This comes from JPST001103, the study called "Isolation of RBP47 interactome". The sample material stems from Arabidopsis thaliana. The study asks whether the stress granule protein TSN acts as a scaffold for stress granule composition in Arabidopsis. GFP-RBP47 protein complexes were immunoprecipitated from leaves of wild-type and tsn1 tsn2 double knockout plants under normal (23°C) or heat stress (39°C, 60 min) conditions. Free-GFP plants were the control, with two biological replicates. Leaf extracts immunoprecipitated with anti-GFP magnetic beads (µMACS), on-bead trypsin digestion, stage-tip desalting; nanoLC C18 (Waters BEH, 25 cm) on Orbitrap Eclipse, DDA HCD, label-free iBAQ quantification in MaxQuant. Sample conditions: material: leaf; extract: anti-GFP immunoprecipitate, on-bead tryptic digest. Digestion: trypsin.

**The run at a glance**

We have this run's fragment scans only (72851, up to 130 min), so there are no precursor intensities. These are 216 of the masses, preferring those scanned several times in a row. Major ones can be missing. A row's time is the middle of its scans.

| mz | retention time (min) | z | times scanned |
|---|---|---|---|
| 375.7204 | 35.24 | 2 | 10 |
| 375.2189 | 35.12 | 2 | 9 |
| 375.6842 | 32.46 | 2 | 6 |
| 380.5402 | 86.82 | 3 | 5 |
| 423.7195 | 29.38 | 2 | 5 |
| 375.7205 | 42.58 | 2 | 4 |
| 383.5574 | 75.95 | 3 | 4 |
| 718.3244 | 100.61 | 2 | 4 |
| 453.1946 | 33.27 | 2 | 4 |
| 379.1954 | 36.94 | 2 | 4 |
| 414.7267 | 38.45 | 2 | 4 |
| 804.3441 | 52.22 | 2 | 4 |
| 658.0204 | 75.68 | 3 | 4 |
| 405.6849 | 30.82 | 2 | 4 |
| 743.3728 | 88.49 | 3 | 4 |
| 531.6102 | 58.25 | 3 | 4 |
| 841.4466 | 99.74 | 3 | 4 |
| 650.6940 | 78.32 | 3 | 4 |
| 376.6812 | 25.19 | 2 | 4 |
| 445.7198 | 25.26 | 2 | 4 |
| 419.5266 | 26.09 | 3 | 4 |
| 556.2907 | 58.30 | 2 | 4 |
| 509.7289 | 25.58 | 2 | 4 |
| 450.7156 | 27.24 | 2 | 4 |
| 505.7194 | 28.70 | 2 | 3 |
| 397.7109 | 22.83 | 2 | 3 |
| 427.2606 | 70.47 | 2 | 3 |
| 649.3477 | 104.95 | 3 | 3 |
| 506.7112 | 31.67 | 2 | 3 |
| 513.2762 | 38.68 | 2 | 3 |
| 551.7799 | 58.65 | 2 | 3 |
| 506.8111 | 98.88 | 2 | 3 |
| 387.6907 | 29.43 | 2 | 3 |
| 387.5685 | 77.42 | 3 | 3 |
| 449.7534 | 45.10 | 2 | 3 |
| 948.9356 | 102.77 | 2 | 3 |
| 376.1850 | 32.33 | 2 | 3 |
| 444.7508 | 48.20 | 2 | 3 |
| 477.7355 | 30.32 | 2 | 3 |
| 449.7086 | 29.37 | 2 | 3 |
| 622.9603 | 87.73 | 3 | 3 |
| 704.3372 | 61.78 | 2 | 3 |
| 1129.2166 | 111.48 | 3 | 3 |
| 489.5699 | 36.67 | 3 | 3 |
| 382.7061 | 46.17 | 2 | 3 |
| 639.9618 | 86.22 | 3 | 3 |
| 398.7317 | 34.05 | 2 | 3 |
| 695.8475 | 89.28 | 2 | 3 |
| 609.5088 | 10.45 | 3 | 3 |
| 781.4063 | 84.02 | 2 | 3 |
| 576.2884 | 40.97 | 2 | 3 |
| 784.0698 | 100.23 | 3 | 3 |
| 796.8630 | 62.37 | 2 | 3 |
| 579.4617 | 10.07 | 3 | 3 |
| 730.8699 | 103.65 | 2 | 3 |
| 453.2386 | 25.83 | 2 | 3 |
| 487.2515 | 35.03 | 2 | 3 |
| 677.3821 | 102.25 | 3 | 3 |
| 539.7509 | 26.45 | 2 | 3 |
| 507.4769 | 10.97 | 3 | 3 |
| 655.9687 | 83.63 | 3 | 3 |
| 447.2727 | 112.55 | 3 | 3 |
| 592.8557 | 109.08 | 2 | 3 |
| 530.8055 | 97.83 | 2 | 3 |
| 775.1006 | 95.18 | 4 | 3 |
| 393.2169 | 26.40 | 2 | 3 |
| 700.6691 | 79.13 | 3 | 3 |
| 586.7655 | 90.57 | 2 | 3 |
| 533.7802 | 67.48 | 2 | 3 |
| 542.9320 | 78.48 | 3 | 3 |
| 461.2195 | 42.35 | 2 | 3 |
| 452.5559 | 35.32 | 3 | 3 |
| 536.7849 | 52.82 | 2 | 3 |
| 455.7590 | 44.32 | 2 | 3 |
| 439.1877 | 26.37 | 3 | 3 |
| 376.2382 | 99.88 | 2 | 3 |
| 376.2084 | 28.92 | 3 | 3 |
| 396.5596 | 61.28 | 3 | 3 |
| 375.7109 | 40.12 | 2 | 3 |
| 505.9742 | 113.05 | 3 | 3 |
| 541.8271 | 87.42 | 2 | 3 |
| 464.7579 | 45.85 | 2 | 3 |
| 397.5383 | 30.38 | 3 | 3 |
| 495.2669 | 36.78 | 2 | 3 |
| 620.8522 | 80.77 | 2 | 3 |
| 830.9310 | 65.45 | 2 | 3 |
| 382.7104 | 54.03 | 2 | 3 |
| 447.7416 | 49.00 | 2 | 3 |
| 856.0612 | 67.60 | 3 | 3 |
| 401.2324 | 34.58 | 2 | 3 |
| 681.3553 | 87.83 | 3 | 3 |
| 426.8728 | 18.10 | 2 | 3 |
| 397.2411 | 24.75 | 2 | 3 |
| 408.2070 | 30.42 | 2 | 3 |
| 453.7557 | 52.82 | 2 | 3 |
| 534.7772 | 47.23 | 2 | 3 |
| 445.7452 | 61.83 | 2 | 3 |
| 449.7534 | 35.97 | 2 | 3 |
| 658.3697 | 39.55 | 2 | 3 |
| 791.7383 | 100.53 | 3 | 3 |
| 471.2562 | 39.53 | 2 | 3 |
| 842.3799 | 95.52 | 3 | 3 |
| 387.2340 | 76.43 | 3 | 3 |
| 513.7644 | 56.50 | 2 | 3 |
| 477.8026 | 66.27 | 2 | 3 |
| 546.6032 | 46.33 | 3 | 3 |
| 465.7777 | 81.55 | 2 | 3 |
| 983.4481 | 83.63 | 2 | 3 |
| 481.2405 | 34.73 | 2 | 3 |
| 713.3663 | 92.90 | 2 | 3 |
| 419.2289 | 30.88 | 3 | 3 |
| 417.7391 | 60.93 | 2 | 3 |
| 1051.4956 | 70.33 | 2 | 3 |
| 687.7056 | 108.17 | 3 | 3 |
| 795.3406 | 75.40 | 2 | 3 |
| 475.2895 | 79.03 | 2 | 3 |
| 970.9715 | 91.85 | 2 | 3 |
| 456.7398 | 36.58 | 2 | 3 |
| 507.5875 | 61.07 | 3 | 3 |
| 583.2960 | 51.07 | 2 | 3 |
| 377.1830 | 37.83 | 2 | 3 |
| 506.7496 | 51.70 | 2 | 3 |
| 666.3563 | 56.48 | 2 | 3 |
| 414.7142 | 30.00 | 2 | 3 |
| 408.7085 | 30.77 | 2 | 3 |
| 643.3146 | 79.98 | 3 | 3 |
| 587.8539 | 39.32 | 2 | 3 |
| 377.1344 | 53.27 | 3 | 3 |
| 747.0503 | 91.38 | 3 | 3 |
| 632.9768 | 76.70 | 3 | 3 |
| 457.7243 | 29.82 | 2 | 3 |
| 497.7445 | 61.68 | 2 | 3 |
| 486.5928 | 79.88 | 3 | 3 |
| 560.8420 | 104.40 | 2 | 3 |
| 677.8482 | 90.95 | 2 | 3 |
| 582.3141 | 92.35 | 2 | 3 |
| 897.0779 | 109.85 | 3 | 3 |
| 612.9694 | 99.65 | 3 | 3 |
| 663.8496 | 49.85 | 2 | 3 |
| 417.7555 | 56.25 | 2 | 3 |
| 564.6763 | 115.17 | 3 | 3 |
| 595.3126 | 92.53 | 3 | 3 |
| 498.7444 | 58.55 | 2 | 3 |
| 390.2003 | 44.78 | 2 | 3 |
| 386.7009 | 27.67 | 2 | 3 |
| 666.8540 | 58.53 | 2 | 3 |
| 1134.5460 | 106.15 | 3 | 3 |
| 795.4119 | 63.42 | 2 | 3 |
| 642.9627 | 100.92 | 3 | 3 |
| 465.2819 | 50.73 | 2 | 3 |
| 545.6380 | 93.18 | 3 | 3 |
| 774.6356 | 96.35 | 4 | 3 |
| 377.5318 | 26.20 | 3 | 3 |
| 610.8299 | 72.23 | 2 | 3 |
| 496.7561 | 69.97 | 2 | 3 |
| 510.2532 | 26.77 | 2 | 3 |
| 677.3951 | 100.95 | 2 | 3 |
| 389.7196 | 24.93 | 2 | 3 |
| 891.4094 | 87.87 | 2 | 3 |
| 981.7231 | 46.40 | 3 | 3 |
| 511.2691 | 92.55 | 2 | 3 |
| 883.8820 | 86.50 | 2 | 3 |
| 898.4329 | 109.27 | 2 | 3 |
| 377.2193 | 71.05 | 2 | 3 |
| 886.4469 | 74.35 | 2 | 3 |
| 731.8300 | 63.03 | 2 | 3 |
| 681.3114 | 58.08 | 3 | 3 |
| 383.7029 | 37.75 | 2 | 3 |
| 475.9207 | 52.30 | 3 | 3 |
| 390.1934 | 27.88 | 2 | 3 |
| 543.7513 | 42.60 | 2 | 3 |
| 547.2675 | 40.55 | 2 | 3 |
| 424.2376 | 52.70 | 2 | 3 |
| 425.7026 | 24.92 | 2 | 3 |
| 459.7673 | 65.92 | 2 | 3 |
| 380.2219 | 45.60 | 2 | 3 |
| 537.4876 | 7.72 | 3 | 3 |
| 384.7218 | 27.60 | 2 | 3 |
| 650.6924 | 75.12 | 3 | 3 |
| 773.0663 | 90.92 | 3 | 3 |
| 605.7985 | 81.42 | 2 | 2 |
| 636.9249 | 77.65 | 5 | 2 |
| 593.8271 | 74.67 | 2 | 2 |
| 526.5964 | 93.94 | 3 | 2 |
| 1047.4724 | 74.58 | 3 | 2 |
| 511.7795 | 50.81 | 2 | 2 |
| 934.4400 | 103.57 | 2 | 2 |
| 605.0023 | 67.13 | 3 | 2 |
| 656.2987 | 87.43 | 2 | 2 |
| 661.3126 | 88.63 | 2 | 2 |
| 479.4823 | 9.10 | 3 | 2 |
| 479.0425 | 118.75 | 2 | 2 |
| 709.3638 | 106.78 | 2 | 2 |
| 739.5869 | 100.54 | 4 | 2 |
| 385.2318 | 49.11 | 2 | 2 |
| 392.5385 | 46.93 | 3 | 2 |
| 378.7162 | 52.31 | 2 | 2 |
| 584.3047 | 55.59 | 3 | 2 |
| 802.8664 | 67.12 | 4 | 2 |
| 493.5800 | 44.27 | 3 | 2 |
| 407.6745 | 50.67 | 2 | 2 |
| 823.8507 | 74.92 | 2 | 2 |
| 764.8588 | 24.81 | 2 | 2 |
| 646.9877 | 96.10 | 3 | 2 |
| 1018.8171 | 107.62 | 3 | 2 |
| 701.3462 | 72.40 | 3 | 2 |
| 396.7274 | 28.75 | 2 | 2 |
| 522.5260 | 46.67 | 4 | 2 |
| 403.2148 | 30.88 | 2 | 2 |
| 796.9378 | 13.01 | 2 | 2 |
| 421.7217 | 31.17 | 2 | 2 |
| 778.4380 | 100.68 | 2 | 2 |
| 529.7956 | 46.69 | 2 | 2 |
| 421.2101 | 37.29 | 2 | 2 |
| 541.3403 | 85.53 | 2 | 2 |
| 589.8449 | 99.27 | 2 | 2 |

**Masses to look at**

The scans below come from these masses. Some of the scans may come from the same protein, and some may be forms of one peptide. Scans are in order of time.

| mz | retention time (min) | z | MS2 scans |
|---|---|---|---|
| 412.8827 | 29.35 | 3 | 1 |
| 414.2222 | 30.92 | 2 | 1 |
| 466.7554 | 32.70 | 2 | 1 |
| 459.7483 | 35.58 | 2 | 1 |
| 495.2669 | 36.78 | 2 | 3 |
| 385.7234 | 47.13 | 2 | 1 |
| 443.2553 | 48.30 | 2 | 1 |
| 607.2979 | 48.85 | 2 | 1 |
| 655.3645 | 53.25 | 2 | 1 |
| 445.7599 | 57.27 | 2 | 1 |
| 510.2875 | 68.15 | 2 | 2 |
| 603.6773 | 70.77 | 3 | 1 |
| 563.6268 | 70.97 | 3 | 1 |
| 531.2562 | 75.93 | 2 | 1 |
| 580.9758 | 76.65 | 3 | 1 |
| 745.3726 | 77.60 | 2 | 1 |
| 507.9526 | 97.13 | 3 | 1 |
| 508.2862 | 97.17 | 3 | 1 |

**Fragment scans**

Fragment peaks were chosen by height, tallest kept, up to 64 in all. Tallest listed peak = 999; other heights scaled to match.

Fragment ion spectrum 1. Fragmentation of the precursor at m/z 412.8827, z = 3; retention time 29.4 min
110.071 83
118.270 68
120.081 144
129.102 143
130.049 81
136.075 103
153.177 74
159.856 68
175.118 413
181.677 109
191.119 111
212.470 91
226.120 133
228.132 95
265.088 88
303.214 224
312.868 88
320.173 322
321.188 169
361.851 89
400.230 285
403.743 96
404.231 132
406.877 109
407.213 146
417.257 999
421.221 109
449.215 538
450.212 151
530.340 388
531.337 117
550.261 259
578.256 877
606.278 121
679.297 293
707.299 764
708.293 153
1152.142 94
First choice: RYEEEINKR
Est. probability: 99%
Labelled peaks: {"136.075": "imm(Y)", "175.118": "y1", "303.214": "y2", "320.173": "b2", "321.188": "y5-H2O++", "400.230": "y3-NH3", "406.877": "precursor-H2O+++", "407.213": "precursor-H2O+++ isotope", "417.257": "y3", "421.221": "a3", "449.215": "b3", "530.340": "y4", "550.261": "a4", "578.256": "b4", "707.299": "b5"}

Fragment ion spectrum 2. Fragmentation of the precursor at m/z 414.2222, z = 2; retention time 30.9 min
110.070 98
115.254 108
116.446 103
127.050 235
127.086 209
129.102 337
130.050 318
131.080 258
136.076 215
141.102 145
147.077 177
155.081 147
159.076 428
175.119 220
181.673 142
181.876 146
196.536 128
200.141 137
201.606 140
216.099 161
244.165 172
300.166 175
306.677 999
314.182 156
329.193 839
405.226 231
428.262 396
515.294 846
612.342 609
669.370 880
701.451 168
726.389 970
First choice: TGGPSVGPR
Est. probability: 99%
Labelled peaks: {"127.086": "int(GP-CO)", "131.080": "a2", "155.081": "int(GP)", "159.076": "b2", "175.119": "y1", "216.099": "b3", "306.677": "y6++", "329.193": "y3", "428.262": "y4", "515.294": "y5", "612.342": "y6", "669.370": "y7", "726.389": "y8"}

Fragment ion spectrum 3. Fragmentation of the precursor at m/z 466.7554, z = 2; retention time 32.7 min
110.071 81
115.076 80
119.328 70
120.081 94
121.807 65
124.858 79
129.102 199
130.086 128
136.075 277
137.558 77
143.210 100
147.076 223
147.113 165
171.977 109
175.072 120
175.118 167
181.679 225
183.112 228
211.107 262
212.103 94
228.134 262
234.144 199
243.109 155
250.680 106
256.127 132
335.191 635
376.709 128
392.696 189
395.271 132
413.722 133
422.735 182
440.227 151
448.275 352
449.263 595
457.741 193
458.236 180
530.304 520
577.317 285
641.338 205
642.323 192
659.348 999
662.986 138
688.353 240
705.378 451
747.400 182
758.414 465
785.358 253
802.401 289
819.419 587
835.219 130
First choice: LNQEITSK
Est. probability: 99%
Labelled peaks: {"129.102": "y1-H2O", "130.086": "y1-NH3", "147.113": "y1", "211.107": "b2-NH3", "228.134": "b2", "234.144": "y2", "335.191": "y3", "448.275": "y4", "458.236": "precursor-NH3++", "577.317": "y5", "688.353": "y6-NH3", "705.378": "y6", "802.401": "y7-NH3", "819.419": "y7"}

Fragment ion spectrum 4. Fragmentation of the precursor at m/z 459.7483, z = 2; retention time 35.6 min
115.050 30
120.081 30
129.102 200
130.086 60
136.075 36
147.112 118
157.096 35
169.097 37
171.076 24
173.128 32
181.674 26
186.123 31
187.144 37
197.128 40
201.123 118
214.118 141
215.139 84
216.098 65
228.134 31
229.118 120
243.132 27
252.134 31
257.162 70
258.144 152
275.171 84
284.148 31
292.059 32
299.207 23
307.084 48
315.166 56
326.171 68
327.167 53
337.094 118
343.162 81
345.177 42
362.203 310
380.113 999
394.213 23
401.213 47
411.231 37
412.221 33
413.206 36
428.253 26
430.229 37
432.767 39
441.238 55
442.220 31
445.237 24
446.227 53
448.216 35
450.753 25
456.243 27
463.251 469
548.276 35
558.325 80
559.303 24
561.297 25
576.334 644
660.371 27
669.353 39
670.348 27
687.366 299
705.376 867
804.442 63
First choice: GGVELTSQK
Est. probability: 99%
Labelled peaks: {"115.050": "b2", "129.102": "y1-H2O", "130.086": "y1-NH3", "147.112": "y1", "157.096": "int(GV)", "186.123": "a3", "187.144": "int(LT-CO)", "197.128": "int(LT-H2O)", "201.123": "int(VE-CO)", "214.118": "b3", "215.139": "int(LT)", "216.098": "int(SQ)", "229.118": "int(VE)", "243.132": "int(EL)", "257.162": "y2-H2O", "258.144": "y2-NH3", "275.171": "y2", "315.166": "a4", "343.162": "b4", "345.177": "y3-NH3", "362.203": "y3", "394.213": "y7-NH3++", "430.229": "int(LTSQ)", "445.237": "y4-H2O", "446.227": "y4-NH3", "456.243": "b5", "463.251": "y4", "558.325": "y5-H2O", "559.303": "y5-NH3", "576.334": "y5", "687.366": "y6-H2O", "705.376": "y6", "804.442": "y7"}

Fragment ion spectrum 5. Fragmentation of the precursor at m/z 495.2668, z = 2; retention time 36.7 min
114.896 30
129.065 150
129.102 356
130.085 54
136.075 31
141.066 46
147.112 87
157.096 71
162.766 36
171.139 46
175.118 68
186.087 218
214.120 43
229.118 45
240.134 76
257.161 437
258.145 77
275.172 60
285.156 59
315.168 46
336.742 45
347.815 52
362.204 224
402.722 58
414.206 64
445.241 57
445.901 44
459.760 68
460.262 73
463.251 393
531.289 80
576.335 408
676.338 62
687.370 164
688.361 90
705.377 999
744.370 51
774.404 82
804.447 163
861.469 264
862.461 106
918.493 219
Relative to scan 4, the neutral mass is about 71.04 Da heavier. The peaks in common include that scan's y1, y2, y3, y4, y5, y6 and y7. Moved by the same mass: scan 4's b2 to 186.087 (b3 here), b3 to 285.156 (b4 here).
First choice: AGGVELTSQK
Est. probability: 99%
Labelled peaks: {"129.065": "b2", "129.102": "y1-H2O", "130.085": "y1-NH3", "147.112": "y1", "157.096": "int(GV)", "186.087": "b3", "214.120": "int(GGV)", "229.118": "int(VE)", "257.161": "y2-H2O", "258.145": "y2-NH3", "275.172": "y2", "285.156": "b4", "362.204": "y3", "402.722": "y7++", "445.241": "y4-H2O", "463.251": "y4", "576.335": "y5", "687.370": "y6-H2O", "705.377": "y6", "804.447": "y7", "861.469": "y8", "918.493": "y9"}

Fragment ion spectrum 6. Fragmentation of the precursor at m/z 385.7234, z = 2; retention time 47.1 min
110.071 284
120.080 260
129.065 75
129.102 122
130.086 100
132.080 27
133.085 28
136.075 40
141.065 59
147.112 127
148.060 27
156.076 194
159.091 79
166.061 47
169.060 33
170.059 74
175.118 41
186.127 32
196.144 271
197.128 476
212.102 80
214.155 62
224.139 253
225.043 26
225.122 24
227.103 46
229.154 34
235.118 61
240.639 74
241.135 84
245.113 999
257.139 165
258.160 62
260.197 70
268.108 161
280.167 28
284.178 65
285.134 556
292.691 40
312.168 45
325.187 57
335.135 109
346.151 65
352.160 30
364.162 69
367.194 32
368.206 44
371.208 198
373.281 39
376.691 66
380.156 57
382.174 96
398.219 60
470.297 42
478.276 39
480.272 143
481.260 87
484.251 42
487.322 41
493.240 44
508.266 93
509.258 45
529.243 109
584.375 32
First choice: EGPNLLK
Est. probability: 90%
Labelled peaks: {"129.102": "y1-H2O", "130.086": "y1-NH3", "147.112": "y1", "169.060": "b2-H2O", "260.197": "y2", "284.178": "y5-NH3++", "292.691": "y5++", "373.281": "y3", "380.156": "b4-H2O", "470.297": "y4-NH3", "487.322": "y4", "493.240": "b5-H2O", "584.375": "y5"}

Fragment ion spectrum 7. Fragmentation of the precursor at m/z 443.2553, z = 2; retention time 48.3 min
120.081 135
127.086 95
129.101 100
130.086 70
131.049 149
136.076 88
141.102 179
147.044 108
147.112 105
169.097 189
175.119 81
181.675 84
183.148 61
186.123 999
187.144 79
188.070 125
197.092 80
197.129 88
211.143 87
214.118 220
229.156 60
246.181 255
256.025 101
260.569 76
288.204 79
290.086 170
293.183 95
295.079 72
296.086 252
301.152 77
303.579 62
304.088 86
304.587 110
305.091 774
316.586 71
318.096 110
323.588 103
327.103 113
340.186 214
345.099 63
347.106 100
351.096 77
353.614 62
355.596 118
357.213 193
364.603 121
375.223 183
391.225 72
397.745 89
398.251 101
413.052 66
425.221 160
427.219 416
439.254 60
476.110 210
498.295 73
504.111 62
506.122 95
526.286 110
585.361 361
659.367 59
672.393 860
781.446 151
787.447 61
First choice: NVSPIEVK
Est. probability: 95%
Labelled peaks: {"129.101": "y1-H2O", "130.086": "y1-NH3", "147.112": "y1", "186.123": "a2", "197.092": "b2-NH3", "214.118": "b2", "229.156": "y2-NH3", "246.181": "y2", "293.183": "y5++", "301.152": "b3", "340.186": "int(PIE)", "357.213": "y3-H2O", "375.223": "y3", "427.219": "int(SPIE)", "439.254": "int(PIEV)", "585.361": "y5", "672.393": "y6"}

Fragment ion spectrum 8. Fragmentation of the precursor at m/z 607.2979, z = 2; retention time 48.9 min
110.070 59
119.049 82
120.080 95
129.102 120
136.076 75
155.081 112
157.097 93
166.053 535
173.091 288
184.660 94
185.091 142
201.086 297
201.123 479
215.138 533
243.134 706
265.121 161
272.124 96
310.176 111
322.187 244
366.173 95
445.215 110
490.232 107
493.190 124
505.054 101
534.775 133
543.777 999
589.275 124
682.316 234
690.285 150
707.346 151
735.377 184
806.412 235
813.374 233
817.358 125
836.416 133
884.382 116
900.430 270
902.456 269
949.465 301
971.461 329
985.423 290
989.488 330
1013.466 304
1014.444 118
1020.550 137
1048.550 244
First choice: IEAPIHSSNVM[+15.9949]
Est. probability: 99%
Labelled peaks: {"110.070": "imm(H)", "166.053": "y1", "201.123": "y2-CH4SO", "215.138": "a2", "243.134": "b2", "265.121": "y2", "690.285": "y6", "900.430": "y8", "949.465": "b9", "971.461": "y9", "1020.550": "a10", "1048.550": "b10"}

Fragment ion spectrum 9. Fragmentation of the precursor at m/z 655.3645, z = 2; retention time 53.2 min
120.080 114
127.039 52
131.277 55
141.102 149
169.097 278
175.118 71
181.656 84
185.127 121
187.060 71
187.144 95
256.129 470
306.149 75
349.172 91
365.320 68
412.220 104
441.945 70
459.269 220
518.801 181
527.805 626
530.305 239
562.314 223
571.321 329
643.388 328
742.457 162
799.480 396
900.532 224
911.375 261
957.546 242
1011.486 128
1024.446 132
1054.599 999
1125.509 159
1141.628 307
First choice: PASPGTGVIAGGAVR
Est. probability: 99%
Labelled peaks: {"141.102": "a2", "169.097": "b2", "175.118": "y1", "185.127": "int(IA)", "256.129": "b3", "412.220": "int(PGTGV)", "459.269": "y5", "518.801": "y12-H2O++", "527.805": "y12++", "530.305": "y6", "562.314": "y13-H2O++", "571.321": "y13++", "643.388": "y7", "742.457": "y8", "799.480": "y9", "900.532": "y10", "957.546": "y11", "1054.599": "y12", "1141.628": "y13"}

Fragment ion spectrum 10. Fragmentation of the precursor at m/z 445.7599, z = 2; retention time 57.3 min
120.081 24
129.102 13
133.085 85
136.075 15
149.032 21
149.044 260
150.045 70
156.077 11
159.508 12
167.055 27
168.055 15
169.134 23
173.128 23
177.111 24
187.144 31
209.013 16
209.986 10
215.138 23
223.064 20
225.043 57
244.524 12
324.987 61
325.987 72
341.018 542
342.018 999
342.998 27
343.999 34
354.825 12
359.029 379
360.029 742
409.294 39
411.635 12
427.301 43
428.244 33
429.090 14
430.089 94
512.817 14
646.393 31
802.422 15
First choice: KDLAVTSR as its M+1 isotope
Est. probability: 40%
Close rivals: something else, 60%
Labelled peaks: {"428.244": "b4", "646.393": "y6"}

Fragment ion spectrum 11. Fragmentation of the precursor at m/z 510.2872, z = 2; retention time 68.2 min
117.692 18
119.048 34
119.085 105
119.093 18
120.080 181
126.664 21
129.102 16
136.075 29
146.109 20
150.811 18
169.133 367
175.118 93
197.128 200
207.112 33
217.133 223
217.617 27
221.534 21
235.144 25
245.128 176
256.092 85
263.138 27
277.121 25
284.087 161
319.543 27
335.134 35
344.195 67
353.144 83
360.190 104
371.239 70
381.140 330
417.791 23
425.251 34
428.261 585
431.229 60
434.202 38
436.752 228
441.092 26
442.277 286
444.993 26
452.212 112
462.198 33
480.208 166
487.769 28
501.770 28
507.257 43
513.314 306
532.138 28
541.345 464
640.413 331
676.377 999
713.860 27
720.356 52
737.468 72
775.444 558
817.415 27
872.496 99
First choice: FPVYAPVAR
Est. probability: 99%
Labelled peaks: {"120.080": "imm(F)", "136.075": "imm(Y)", "169.133": "int(PV-CO)", "175.118": "y1", "197.128": "int(PV)", "217.133": "a2", "235.144": "int(VY-CO)", "245.128": "b2", "263.138": "int(VY)", "344.195": "b3", "360.190": "int(PVY)", "425.251": "y4-NH3", "431.229": "int(PVYA)", "436.752": "y8++", "442.277": "y4", "501.770": "precursor-NH3++", "507.257": "b4", "513.314": "y5", "676.377": "y6", "775.444": "y7", "872.496": "y8"}

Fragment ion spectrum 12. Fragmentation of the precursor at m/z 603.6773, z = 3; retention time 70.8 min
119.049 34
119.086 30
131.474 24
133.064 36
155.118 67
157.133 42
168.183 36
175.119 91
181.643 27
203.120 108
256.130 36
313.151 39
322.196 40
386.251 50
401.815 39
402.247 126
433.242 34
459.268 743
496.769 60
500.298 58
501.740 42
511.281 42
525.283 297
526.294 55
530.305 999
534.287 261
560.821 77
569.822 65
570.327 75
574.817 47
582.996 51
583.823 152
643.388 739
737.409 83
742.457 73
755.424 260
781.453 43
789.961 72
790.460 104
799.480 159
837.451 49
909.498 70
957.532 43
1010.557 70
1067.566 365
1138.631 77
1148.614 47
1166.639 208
Compared with scan 9, this peptide measures about 499.30 Da heavier. Recurring here: that scan's y1, y5, y6, y7, y8 and y9. Shifted by that mass: that scan's b3 to 755.424 (b7 here).
First choice: VMLRPASPGTGVIAGGAVR
Est. probability: 99%
Labelled peaks: {"175.119": "y1", "203.120": "a2", "256.130": "int(PAS)", "313.151": "int(ASPG)", "322.196": "y7++", "402.247": "y4", "459.268": "y5", "496.769": "b10-H2O++", "500.298": "b4", "525.283": "b11-H2O++", "530.305": "y6", "534.287": "b11++", "574.817": "b12-H2O++", "583.823": "b12++", "643.388": "y7", "737.409": "b7-H2O", "742.457": "y8", "755.424": "b7", "781.453": "y17-NH3++", "789.961": "y17++", "790.460": "y17++ isotope", "799.480": "y9", "909.498": "b9", "1010.557": "b10", "1067.566": "b11", "1148.614": "b12-H2O", "1166.639": "b12"}

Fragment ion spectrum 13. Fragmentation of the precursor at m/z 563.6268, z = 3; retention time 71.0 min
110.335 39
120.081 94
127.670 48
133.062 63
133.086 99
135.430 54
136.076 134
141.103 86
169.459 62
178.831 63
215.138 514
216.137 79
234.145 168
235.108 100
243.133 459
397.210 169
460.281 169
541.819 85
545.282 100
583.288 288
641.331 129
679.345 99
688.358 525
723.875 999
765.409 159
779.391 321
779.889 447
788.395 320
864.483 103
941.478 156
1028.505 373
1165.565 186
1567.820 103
Compared with scan 8, the neutral mass is about 475.28 Da heavier. Recurring here: scan 8's b2. Shifted by that mass: scan 8's y1 to 641.331 (y5 here), y6 to 1165.565 (y10 here).
First choice: IEAPIHSSNVMLYSK
Est. probability: 99%
Labelled peaks: {"136.076": "imm(Y)", "215.138": "a2", "216.137": "y2-H2O", "234.145": "y2", "243.133": "b2", "397.210": "y3", "583.288": "y10++", "641.331": "y5", "679.345": "y12-H2O++", "688.358": "y12++", "723.875": "y13++", "779.391": "y14-H2O++", "779.889": "y14-NH3++", "788.395": "y14++", "941.478": "y8", "1028.505": "y9", "1165.565": "y10"}

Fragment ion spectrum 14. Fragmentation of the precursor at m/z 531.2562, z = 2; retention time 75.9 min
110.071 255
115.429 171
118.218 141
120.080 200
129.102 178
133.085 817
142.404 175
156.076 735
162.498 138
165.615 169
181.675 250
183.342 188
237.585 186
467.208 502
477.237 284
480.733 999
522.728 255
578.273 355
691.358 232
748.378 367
First choice: TPDGLFFQH
Est. probability: 99%
Labelled peaks: {"110.071": "imm(H)", "120.080": "imm(F)", "156.076": "y1", "480.733": "y8++", "578.273": "y4", "691.358": "y5", "748.378": "y6"}

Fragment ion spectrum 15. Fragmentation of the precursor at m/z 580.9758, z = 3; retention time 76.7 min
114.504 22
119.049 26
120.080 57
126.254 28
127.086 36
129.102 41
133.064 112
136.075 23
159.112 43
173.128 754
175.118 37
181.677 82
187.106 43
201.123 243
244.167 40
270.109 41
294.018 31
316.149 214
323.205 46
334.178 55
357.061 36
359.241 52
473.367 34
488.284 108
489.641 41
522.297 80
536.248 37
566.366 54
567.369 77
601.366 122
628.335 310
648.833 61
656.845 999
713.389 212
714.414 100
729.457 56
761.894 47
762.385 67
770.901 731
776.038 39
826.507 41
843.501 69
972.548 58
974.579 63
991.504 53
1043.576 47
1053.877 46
First choice: TVDIGPDAENKIEALR
Est. probability: 99%
Labelled peaks: {"173.128": "a2", "175.118": "y1", "201.123": "b2", "270.109": "int(GPD)", "316.149": "b3", "359.241": "y3", "488.284": "y4", "522.297": "y9++", "601.366": "y5", "628.335": "y11++", "656.845": "y12++", "713.389": "y13++", "729.457": "y6", "761.894": "y14-H2O++", "762.385": "y14-NH3++", "770.901": "y14++", "843.501": "y7", "972.548": "y8", "1043.576": "y9"}

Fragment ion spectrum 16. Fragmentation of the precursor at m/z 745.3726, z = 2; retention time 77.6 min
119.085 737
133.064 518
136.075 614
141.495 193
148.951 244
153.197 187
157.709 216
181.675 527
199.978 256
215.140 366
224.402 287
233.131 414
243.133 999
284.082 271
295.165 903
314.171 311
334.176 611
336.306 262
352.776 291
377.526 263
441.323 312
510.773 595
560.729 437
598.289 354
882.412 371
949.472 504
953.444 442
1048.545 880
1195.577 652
Against scan 8, the neutral mass is about 276.15 Da heavier. Recurring here: scan 8's b2, b9 and b10.
First choice: IEAPIHSSNVM[+15.9949]LY
Est. probability: 75%
Close rivals: something else, 25%
Labelled peaks: {"136.075": "imm(Y)", "215.140": "a2", "243.133": "b2", "295.165": "y2", "314.171": "b3", "598.289": "b11++", "949.472": "b9", "1048.545": "b10", "1195.577": "b11"}

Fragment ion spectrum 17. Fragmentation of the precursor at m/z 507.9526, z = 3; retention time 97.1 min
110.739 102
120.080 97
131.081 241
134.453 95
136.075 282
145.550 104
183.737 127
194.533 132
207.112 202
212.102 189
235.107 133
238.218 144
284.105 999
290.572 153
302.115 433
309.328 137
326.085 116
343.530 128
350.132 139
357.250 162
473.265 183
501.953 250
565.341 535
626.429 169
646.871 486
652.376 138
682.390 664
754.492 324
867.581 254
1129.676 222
First choice: GTAYDFLQLRPIK
Est. probability: 99%
Labelled peaks: {"120.080": "imm(F)", "131.081": "a2", "136.075": "imm(Y)", "207.112": "int(AY-CO)", "212.102": "b3-H2O", "235.107": "int(AY)", "350.132": "int(AYD)", "357.250": "y3", "501.953": "precursor-H2O+++", "565.341": "y9++", "626.429": "y5", "646.871": "y10++", "682.390": "y11++", "754.492": "y6", "867.581": "y7", "1129.676": "y9"}

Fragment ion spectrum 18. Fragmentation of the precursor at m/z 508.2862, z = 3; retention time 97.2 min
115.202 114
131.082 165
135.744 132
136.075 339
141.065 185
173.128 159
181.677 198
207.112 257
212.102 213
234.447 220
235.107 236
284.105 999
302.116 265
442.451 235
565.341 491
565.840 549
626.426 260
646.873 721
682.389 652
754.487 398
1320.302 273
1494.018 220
First choice: GTAYDFLQLRPIK as its M+1 isotope
Est. probability: 90%
Labelled peaks: {"131.082": "a2", "136.075": "imm(Y)", "141.065": "b2-H2O", "207.112": "int(AY-CO)", "212.102": "b3-H2O", "235.107": "int(AY)", "565.341": "y9++", "565.840": "y9++ isotope", "626.426": "y5", "646.873": "y10++", "682.389": "y11++", "754.487": "y6"}

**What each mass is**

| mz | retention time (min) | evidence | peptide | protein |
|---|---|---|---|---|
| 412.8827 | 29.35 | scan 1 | RYEEEINKR | - |
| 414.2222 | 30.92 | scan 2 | TGGPSVGPR | MSI5 |
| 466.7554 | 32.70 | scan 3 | LNQEITSK | CAC3 |
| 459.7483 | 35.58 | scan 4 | GGVELTSQK | PME3 |
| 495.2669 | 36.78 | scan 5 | AGGVELTSQK | PME3 |
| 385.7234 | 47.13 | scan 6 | EGPNLLK | psaD1 (or a close relative) |
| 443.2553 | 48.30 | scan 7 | NVSPIEVK | psaD1 (or a close relative) |
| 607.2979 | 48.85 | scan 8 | IEAPIHSSNVM[+15.9949] | RPL24 |
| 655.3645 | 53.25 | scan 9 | PASPGTGVIAGGAVR | rps5 |
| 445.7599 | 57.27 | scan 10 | KDLAVTSR as its M+1 isotope (only a guess) | CAC3, if the peptide is right |
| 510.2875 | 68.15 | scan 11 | FPVYAPVAR | Nucleolar protein (Q0WVM5) |
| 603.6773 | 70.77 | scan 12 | VMLRPASPGTGVIAGGAVR | rps5 |
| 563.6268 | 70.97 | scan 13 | IEAPIHSSNVMLYSK | RPL24 |
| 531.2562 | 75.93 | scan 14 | TPDGLFFQH | MSI5 |
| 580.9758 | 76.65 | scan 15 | TVDIGPDAENKIEALR | Nucleolar protein (Q0WVM5) |
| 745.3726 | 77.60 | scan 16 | IEAPIHSSNVM[+15.9949]LY (uncertain) | RPL24, if the peptide is right |
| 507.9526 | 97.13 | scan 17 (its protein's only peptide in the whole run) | GTAYDFLQLRPIK | Galactose mutarotase (A0A5S9Y493) (rests on one peptide) |
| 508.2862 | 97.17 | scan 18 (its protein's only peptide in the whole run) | GTAYDFLQLRPIK as its M+1 isotope | Galactose mutarotase (A0A5S9Y493) (rests on one peptide) |

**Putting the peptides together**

- Scans 2 and 14: 2 peptides of WD-40 repeat-containing protein MSI5 (MSI5, Q9SU78). These scans cover residues 257-265 and 409-417 of its 487 residues.
- Scans 4 and 5: 2 peptides of Pectinesterase/pectinesterase inhibitor 3 (PME3, O49006). These scans cover residues 79-88 of its 592 residues.
- Scans 6 and 7: 2 peptides of Photosystem I reaction center subunit II-1, chloroplastic (psaD1, Q9S7H1). These scans cover residues 122-128 and 192-199 of its 208 residues. Each could also come from a close relative.
- Scans 8 and 13: 2 peptides of Large ribosomal subunit protein uL24c (RPL24, P92959). These scans cover residues 129-143 of its 198 residues. Scan 16 may belong here too.
- Scans 9 and 12: 2 peptides of Small ribosomal subunit protein uS5c (rps5, P93014). These scans cover residues 231-249 of its 303 residues.
- Scans 11 and 15: 2 peptides of Nucleolar protein (At1g63810, Q0WVM5). These scans cover residues 473-488 and 740-748 of its 1053 residues.